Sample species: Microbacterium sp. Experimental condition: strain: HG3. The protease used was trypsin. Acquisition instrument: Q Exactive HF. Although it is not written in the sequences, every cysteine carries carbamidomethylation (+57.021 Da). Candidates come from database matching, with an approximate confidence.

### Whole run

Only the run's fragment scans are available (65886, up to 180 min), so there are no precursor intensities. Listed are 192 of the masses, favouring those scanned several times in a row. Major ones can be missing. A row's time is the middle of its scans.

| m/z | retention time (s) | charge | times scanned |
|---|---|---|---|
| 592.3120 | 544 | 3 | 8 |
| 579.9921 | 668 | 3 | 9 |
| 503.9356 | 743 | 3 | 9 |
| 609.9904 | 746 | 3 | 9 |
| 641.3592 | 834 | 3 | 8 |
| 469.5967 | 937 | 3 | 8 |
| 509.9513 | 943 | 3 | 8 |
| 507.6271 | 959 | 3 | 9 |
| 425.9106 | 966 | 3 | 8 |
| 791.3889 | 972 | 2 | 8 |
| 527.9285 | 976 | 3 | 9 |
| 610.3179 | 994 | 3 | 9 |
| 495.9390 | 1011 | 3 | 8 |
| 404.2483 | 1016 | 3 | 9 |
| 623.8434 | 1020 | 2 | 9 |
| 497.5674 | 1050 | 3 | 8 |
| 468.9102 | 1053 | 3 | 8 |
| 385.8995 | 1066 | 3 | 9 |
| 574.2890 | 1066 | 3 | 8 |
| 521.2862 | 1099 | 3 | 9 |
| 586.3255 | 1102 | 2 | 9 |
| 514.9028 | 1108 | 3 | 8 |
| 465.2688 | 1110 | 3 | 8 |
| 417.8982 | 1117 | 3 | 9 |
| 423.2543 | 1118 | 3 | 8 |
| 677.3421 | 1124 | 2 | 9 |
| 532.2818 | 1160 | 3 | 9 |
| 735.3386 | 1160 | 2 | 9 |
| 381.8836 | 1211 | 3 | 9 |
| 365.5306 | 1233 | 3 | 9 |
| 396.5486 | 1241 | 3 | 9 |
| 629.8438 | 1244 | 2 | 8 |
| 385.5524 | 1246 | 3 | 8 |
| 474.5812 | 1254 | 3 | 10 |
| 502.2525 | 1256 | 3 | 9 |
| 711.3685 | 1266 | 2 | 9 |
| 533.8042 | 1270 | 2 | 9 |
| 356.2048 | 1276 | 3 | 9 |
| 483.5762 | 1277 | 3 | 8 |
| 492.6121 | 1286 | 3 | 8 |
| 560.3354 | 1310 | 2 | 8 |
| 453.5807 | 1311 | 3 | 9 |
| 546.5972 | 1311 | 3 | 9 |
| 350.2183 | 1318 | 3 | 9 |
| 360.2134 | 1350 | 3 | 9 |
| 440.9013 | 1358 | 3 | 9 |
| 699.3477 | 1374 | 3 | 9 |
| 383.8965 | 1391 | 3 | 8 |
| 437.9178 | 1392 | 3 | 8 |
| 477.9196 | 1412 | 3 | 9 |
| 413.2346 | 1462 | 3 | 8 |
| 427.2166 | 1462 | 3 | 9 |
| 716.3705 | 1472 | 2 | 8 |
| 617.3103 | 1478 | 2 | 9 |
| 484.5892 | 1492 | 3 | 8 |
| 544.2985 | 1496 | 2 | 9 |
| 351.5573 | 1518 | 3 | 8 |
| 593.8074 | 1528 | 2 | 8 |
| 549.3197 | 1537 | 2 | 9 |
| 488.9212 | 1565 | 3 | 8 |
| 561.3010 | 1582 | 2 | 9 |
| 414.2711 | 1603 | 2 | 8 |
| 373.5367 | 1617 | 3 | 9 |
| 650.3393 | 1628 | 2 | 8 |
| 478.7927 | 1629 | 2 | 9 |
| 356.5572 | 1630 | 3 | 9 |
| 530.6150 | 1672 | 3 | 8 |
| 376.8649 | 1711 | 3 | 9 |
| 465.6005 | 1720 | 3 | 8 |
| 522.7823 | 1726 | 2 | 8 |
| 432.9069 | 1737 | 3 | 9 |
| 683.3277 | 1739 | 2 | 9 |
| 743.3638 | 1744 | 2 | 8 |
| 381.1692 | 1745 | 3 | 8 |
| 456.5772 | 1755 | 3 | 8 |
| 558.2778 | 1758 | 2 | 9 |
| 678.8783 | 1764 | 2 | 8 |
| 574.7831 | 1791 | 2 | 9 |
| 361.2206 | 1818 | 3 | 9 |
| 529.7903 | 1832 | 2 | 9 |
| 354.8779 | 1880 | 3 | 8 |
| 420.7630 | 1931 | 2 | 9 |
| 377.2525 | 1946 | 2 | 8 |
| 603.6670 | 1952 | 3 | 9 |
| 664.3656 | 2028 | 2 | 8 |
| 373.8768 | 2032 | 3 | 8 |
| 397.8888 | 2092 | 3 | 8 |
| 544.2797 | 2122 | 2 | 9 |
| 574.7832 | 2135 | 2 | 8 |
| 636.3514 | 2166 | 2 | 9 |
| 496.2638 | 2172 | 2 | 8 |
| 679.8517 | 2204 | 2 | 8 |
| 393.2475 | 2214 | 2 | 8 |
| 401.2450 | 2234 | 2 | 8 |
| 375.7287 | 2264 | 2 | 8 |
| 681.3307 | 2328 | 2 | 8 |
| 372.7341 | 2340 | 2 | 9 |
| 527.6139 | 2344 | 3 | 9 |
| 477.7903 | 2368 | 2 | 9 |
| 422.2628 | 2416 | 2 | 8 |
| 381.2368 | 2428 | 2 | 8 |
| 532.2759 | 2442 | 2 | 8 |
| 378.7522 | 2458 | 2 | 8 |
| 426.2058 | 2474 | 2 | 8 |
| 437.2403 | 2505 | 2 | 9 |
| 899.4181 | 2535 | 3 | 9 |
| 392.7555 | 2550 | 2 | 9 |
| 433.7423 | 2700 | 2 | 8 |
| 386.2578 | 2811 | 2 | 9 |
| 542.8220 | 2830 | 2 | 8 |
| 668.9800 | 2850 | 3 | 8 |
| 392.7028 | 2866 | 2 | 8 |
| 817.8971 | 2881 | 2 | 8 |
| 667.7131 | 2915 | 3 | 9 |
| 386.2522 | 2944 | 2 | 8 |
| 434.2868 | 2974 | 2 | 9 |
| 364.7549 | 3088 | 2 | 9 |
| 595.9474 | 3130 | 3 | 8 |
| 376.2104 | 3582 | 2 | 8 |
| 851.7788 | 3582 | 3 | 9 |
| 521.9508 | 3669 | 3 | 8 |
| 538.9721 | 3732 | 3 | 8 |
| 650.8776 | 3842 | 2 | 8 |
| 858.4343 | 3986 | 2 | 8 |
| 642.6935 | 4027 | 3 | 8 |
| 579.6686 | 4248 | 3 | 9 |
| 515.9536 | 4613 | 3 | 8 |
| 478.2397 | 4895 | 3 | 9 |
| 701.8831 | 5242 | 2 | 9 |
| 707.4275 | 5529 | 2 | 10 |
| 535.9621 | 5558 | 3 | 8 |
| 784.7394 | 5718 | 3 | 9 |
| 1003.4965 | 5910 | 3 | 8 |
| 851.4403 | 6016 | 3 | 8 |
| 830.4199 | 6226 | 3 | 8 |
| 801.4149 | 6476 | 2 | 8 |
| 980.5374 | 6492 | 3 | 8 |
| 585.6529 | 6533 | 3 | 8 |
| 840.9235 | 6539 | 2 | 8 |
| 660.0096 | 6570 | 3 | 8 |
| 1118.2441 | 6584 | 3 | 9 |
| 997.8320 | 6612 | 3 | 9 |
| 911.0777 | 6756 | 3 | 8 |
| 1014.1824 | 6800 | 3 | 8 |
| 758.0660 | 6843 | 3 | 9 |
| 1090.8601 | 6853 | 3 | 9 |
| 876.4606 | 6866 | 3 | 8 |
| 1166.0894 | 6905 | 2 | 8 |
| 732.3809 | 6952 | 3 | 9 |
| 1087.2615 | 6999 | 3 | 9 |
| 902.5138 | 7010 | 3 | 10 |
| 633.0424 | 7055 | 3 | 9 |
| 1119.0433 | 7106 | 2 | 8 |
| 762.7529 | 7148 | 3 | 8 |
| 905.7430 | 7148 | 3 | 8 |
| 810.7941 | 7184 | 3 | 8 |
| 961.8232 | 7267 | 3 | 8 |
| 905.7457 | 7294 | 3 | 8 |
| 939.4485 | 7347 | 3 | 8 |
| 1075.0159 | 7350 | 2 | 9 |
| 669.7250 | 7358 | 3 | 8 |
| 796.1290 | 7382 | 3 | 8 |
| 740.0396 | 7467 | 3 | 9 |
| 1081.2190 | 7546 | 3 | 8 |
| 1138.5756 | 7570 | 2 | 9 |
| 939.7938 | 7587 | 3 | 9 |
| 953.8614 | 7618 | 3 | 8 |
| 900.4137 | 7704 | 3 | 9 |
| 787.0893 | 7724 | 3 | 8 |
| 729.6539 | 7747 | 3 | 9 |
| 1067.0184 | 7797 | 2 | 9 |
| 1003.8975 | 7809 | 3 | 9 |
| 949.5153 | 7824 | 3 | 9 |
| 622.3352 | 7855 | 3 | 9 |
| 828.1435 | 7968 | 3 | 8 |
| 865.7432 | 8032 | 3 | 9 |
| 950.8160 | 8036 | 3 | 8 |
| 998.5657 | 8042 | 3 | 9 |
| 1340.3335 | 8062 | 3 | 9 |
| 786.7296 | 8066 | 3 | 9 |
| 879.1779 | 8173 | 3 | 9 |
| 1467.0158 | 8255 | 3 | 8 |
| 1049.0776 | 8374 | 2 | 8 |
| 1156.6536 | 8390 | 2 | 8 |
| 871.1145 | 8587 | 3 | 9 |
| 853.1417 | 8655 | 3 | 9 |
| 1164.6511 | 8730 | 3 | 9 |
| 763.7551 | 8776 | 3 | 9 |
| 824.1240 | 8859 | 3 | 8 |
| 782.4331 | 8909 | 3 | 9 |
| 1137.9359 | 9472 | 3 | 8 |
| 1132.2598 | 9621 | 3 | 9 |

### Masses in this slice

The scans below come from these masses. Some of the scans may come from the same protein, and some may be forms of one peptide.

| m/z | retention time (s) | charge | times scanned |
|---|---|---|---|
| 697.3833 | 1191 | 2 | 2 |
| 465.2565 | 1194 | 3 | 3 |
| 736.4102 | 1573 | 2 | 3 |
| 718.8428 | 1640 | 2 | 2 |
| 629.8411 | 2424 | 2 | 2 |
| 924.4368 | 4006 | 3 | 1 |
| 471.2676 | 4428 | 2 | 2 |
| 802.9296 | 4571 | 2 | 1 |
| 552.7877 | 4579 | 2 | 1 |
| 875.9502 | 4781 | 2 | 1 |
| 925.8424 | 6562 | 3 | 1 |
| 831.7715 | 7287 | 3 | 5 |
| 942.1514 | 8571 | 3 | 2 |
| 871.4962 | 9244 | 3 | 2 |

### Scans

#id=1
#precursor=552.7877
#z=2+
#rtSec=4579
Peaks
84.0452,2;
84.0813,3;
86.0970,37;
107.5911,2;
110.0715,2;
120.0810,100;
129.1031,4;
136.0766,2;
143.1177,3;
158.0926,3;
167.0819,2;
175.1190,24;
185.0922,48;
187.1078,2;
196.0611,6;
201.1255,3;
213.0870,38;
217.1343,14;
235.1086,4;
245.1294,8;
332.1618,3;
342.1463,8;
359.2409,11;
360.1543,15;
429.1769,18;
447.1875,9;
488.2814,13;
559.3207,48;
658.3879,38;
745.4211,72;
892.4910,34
Hits:
1. DPFSVAEALR, 99%
Fragment matches:
imm F: 120.0810
y7: 745.4211
a2: 185.0922
y5: 559.3207
b2: 213.0870
y6: 658.3879
imm L/I: 86.0970
y8: 892.4910
y1: 175.1190
b4-H2O: 429.1769
b3: 360.1543
int. PF-CO: 217.1343
y4: 488.2814
y3: 359.2409
b4: 447.1875
int. PF: 245.1294
b3-H2O: 342.1463
int. FS: 235.1086
a3: 332.1618
y1-NH3: 158.0926
int. SV: 187.1078
imm E-H2O: 84.0452

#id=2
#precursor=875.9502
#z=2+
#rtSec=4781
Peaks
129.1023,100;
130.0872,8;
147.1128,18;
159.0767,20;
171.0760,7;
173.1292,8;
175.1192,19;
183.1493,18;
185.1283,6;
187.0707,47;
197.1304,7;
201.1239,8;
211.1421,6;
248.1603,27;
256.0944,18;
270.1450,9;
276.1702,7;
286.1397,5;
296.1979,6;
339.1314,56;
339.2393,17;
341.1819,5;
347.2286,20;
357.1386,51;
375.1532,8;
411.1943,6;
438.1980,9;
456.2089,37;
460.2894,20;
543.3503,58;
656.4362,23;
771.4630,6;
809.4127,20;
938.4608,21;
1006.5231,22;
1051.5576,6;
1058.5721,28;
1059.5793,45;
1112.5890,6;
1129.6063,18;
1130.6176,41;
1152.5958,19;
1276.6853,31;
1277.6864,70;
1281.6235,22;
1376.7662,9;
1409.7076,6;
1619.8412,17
Hits:
1. DASTVFAGTEDLPVVTK picked at isotope +1, 99%
Fragment matches:
y1-H2O: 129.1023
y12 isotope: 1277.6864
y5: 543.3503
b4-H2O: 357.1386
b2: 187.0707
y10 isotope: 1059.5793
y11 isotope: 1130.6176
b5-H2O: 456.2089
y12: 1276.6853
y10: 1058.5721
y2: 248.1603
y6: 656.4362
y3: 347.2286
y16-NH3(2+): 809.4127
a2: 159.0767
int. LP-CO: 183.1493
b3-H2O: 256.0944
y1: 147.1128
y11: 1129.6063
int. TV-CO: 173.1292
y1-NH3: 130.0872
b4: 375.1532
int. TV: 201.1239
int. PV: 197.1304
int. PVV: 296.1979
y11-NH3: 1112.5890
y7: 771.4630
int. LP: 211.1421

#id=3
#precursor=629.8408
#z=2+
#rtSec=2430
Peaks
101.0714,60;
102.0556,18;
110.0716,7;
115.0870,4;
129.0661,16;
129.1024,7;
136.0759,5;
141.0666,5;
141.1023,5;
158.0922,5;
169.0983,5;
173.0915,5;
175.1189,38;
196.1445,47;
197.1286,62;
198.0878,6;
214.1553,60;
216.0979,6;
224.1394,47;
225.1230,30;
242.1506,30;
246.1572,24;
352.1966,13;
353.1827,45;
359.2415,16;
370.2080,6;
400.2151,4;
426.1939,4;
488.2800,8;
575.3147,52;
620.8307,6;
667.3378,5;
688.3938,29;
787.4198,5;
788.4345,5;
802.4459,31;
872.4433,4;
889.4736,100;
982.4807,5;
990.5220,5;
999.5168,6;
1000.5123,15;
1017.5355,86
Hits:
1. QLQSNLSELAR, 99%
Fragment matches:
y8: 889.4736
y9: 1017.5355
a1: 101.0714
a2: 214.1553
y5: 575.3147
b2-H2O: 224.1394
b3-NH3: 353.1827
y1: 175.1189
y7: 802.4459
b2: 242.1506
b2-NH3: 225.1230
y6: 688.3938
y2: 246.1572
imm E: 102.0556
y3: 359.2415
y9-NH3: 1000.5123
b3-H2O: 352.1966
y4: 488.2800
int. QS: 216.0979
b3: 370.2080
int. QS-H2O: 198.0878
y9-H2O: 999.5168
precursor-H2O(2+): 620.8307
b6-NH3: 667.3378
y1-NH3: 158.0922
y8-NH3: 872.4433

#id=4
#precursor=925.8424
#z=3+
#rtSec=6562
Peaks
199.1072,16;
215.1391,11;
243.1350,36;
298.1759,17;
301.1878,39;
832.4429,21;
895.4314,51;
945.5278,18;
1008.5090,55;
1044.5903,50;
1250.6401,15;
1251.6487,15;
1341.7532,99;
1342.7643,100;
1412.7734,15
Hits:
1. TGHTLNAEAILELAPTVVLTDTTIGPK, 90%
Fragment matches:
y13 isotope: 1342.7643
y13: 1341.7532
b10: 1008.5090
b9: 895.4314
y10: 1044.5903
y3: 301.1878
int. LE: 243.1350
y8: 832.4429
y9: 945.5278
int. PTV: 298.1759
int. PT: 199.1072
b12 isotope: 1251.6487
b12: 1250.6401
int. TL: 215.1391

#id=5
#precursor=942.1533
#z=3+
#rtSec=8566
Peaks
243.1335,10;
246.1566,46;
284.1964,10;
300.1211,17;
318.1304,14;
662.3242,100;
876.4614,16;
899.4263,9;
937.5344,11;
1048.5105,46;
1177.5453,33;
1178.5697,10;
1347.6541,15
Hits:
1. ALM[Oxidation]TSALSDLVSLSAGLEGDTLPFGDAR picked at isotope +1, 60%
Fragment matches:
y6: 662.3242
y2: 246.1566
y10: 1048.5105
y11: 1177.5453
y8: 876.4614
y13: 1347.6541
int. LE: 243.1335

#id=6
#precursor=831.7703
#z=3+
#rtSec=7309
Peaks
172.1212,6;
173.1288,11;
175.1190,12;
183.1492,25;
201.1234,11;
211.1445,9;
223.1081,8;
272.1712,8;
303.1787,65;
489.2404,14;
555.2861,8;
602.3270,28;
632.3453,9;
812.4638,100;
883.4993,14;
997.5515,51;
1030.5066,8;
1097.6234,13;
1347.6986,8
Hits:
1. GVFTNIVSETVSYVNAPLLADQR, 90%
Fragment matches:
y7: 812.4638
y2: 303.1787
y9: 997.5515
y5: 602.3270
int. PL-CO: 183.1492
y4: 489.2404
y8: 883.4993
y1: 175.1190
int. TV-CO: 173.1288
int. TV: 201.1234
int. PL: 211.1445
b6: 632.3453

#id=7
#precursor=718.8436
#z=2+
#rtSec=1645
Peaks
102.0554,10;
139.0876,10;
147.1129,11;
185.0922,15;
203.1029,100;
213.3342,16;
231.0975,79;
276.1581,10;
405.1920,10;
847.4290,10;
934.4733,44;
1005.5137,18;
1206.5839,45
Hits:
1. TENSASDLTLEEK, 99%
Fragment matches:
a2: 203.1029
b2: 231.0975
y11: 1206.5839
y8: 934.4733
y9: 1005.5137
y1: 147.1129
y2: 276.1581
y7: 847.4290
y3: 405.1920
imm E: 102.0554

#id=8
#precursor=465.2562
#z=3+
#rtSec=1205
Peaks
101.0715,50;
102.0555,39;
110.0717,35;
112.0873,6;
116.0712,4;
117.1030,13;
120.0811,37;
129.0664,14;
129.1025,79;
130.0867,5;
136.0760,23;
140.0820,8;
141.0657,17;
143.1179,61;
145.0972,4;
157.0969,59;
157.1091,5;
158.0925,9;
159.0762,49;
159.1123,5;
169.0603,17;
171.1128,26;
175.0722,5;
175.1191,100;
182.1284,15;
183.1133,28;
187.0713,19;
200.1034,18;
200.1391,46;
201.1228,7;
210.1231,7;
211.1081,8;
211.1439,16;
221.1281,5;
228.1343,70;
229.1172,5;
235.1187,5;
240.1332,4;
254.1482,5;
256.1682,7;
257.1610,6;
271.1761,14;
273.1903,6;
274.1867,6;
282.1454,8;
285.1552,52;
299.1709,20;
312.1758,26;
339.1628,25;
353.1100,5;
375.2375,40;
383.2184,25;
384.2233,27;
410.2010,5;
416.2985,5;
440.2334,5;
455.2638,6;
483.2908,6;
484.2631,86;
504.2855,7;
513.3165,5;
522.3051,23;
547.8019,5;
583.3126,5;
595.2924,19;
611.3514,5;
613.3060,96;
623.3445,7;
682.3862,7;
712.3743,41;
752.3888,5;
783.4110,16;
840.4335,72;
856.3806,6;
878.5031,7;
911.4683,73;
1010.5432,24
Hits:
1. VGVQVAGAVETAHR, 99%
Fragment matches:
y1: 175.1191
y5: 613.3060
y4: 484.2631
a2: 129.1025
y9: 911.4683
y8: 840.4335
int. VQ: 228.1343
int. VA-CO: 143.1179
b2: 157.0969
int. GVQ: 285.1552
imm Q: 101.0715
int. VQ-CO: 200.1391
y6: 712.3743
imm E: 102.0555
imm H: 110.0717
b4: 384.2233
int. VA: 171.1128
y2: 312.1758
y3: 383.2184
y10: 1010.5432
int. QVA: 299.1709
y5-H2O: 595.2924
int. AGA: 200.1034
y7: 783.4110
int. AG: 129.0664
y1-NH3: 158.0925
int. VE-H2O: 211.1081
b3: 256.1682
b8: 682.3862
int. VE-CO: 201.1228
imm R-NH3: 112.0873
b5: 483.2908
int. VE: 229.1172
y1-H2O: 157.1091
b7: 611.3514

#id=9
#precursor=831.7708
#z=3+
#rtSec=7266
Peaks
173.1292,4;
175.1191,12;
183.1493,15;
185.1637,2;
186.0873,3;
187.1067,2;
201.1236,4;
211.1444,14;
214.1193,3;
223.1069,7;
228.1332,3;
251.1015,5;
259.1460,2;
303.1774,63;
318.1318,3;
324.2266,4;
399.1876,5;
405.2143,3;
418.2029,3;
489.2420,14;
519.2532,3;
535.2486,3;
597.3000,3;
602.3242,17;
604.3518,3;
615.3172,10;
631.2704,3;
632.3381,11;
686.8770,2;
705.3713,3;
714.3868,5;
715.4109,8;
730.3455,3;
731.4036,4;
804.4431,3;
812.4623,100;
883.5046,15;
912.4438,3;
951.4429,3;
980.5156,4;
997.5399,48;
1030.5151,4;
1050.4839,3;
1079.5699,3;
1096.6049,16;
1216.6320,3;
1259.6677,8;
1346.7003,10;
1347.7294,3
The same precursor as scan 6. The peaks in common include scan 6's b6, y1, y2, y4, y5, y7, y8 and y9.
Hits:
1. GVFTNIVSETVSYVNAPLLADQR, 99%
Fragment matches:
y7: 812.4623
y2: 303.1774
y9: 997.5399
y5: 602.3242
y10: 1096.6049
int. PL-CO: 183.1493
y8: 883.5046
y4: 489.2420
int. PL: 211.1444
y1: 175.1191
b6: 632.3381
b6-NH3: 615.3172
y12: 1346.7003
y6: 715.4109
y11: 1259.6677
int. SY-CO: 223.1069
int. SY: 251.1015
b7-NH3: 714.3868
int. TV-CO: 173.1292
b7: 731.4036
int. TV: 201.1236
y9-NH3: 980.5156
b10-H2O: 1030.5151
int. PLL: 324.2266
b5: 519.2532
int. VN: 214.1193
b12-H2O: 1216.6320
y10-NH3: 1079.5699
int. NI: 228.1332
y3: 418.2029
int. NA: 186.0873
b4: 405.2143
int. VS: 187.1067

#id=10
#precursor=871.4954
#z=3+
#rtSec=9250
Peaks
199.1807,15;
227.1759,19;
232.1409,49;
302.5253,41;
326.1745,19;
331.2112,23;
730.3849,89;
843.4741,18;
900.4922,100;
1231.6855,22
Hits:
1. ILPIDISGTIASTVFALGLGDQVVGR, 90%
Fragment matches:
y9: 900.4922
y7: 730.3849
y2: 232.1409
y3: 331.2112
y12: 1231.6855
int. PID: 326.1745
b2: 227.1759
y8: 843.4741
a2: 199.1807

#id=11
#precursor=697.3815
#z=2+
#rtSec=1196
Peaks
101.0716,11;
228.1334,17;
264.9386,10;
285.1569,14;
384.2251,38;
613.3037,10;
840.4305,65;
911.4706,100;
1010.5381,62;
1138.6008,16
Same neutral mass as scan 8, in a different charge state and at about the same time. Recurring here: scan 8's b4, y5, y8, y9 and y10.
Hits:
1. VGVQVAGAVETAHR, 90%
Fragment matches:
y9: 911.4706
y8: 840.4305
y10: 1010.5381
b4: 384.2251
int. VQ: 228.1334
y11: 1138.6008
int. GVQ: 285.1569
imm Q: 101.0716
y5: 613.3037

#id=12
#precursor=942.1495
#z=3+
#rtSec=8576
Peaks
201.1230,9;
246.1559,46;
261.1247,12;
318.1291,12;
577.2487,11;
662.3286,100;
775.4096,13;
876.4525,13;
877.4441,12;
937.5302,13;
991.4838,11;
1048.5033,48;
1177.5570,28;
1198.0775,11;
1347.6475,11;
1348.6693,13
Hits:
1. ALM[Oxidation]TSALSDLVSLSAGLEGDTLPFGDAR picked at isotope +1, 90%
Fragment matches:
y6: 662.3286
y10: 1048.5033
y2: 246.1559
y11: 1177.5570
y7: 775.4096
y8: 876.4525
int. LM[Oxidation]: 261.1247
y13: 1347.6475
y9: 991.4838
int. LS: 201.1230

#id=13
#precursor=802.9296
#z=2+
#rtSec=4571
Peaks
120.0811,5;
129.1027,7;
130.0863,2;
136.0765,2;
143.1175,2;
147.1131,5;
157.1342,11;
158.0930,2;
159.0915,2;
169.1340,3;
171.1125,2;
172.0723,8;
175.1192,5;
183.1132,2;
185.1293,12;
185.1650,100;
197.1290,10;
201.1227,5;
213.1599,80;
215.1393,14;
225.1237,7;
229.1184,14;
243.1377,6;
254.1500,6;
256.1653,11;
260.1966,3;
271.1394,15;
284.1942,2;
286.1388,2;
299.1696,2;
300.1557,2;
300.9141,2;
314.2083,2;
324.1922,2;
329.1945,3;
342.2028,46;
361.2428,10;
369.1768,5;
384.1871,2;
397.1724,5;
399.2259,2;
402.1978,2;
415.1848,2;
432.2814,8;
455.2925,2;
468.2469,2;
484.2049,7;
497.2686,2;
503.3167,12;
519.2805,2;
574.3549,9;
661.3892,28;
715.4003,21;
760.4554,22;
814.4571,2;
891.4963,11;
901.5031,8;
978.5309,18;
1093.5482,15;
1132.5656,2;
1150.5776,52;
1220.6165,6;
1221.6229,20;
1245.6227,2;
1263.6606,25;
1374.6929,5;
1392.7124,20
Hits:
1. IVELGDSMVSAAATLK, 99%
Fragment matches:
a2: 185.1650
b2: 213.1599
y12: 1150.5776
b3: 342.2028
y7: 661.3892
y13: 1263.6606
y8: 760.4554
y14: 1392.7124
y10: 978.5309
y11: 1093.5482
int. TL: 215.1393
int. VE: 229.1184
y5: 503.3167
y9: 891.4963
y3: 361.2428
int. TL-H2O: 197.1290
y6: 574.3549
y4: 432.2814
y1-H2O: 129.1027
y14-H2O: 1374.6929
int. VE-CO: 201.1227
y1: 147.1131
y2: 260.1966
int. LG: 171.1125
int. ELG: 300.1557
b4: 455.2925
y1-NH3: 130.0863
b3-H2O: 324.1922
int. VELG: 399.2259
y12-H2O: 1132.5656
int. ELGD: 415.1848
int. LGD: 286.1388
int. LG-CO: 143.1175
a3: 314.2083

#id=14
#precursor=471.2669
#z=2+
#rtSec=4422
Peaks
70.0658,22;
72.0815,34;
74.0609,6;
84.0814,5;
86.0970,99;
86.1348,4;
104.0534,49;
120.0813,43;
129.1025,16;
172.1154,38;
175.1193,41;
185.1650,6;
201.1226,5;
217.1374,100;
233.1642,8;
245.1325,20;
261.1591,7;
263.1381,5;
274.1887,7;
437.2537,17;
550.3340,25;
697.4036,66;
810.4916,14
Hits:
1. MLFLYVR, 99%
Fragment matches:
a2: 217.1374
imm L/I: 86.0970
y5: 697.4036
imm M: 104.0534
imm F: 120.0813
y1: 175.1193
imm V: 72.0815
y4: 550.3340
b2: 245.1325
y3: 437.2537
y6: 810.4916
int. LF-CO: 233.1642
int. LF: 261.1591
y2: 274.1887
int. YV: 263.1381

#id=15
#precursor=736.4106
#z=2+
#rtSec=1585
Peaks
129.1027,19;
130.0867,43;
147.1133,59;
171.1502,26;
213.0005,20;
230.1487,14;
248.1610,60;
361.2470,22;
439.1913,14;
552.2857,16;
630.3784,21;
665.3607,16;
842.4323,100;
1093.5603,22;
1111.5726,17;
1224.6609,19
Hits:
1. VVGISRDDPATLTK, 65%
2. VIGVSRDDPATLTK, 20%
Fragment matches under the best match:
b8: 842.4323
y2: 248.1610
y1: 147.1133
y1-NH3: 130.0867
a2: 171.1502
b11-H2O: 1093.5603
y3: 361.2470
y6: 630.3784
b12: 1224.6609
y1-H2O: 129.1027
b11: 1111.5726
y10(2+): 552.2857
y2-H2O: 230.1487

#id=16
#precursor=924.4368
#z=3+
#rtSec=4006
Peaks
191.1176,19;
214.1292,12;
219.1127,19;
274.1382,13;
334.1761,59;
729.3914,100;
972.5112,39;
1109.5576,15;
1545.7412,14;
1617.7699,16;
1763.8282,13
Hits:
1. SVFAGTSDTAAFAADYSHSGVPGAEVTR, 60%
Fragment matches:
y7: 729.3914
b3: 334.1761
y10: 972.5112
int. FA-CO: 191.1176
int. FA: 219.1127
y11: 1109.5576
y15: 1545.7412
y17: 1763.8282

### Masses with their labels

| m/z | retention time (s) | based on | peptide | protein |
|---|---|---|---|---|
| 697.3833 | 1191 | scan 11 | VGVQVAGAVETAHR | non-specific serine/threonine protein kinase (A0A4Y4B522) |
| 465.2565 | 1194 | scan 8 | VGVQVAGAVETAHR | non-specific serine/threonine protein kinase (A0A4Y4B522) |
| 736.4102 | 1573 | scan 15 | VVGISRDDPATLTK (uncertain) | - |
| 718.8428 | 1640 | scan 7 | TENSASDLTLEEK | Glycoside hydrolase family 3 C-terminal domain-containing protein (A0ACD4B7R6) |
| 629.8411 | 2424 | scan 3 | QLQSNLSELAR | Flagellin (A0ACD4B9D5) |
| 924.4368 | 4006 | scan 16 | SVFAGTSDTAAFAADYSHSGVPGAEVTR (uncertain) | Flagellin (A0ACD4B9D5), if the peptide is right |
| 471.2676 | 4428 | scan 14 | MLFLYVR | ABC transporter substrate-binding protein (A0ACD4B7H6) |
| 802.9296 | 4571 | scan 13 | IVELGDSMVSAAATLK | Uncharacterized protein (A0A4Y4B4S5) |
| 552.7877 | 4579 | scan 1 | DPFSVAEALR | non-specific serine/threonine protein kinase (A0A4Y4B522) |
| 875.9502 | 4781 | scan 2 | DASTVFAGTEDLPVVTK picked at isotope +1 | ABC transporter substrate-binding protein (A0ACD4B7H6) |
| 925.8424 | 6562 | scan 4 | TGHTLNAEAILELAPTVVLTDTTIGPK | ABC transporter substrate-binding protein (A0ACD4B7H6) |
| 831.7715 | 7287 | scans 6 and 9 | GVFTNIVSETVSYVNAPLLADQR | - |
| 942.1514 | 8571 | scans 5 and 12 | ALM[Oxidation]TSALSDLVSLSAGLEGDTLPFGDAR picked at isotope +1 | - |
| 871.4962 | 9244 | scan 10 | ILPIDISGTIASTVFALGLGDQVVGR | ABC transporter substrate-binding protein (A0ACD4B7H6) |

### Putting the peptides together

- Scans 1, 8 and 11: 2 peptides of non-specific serine/threonine protein kinase (MLI01_16210, A0A4Y4B522, Microbacterium maritypicum). These scans cover residues 107-130 of its 542 residues.
- Scans 2, 4, 10 and 14: 4 peptides of ABC transporter substrate-binding protein (NMQ05_02030, A0ACD4B7H6, Microbacterium maritypicum). These scans cover residues 100-169 and 243-249 of its 368 residues.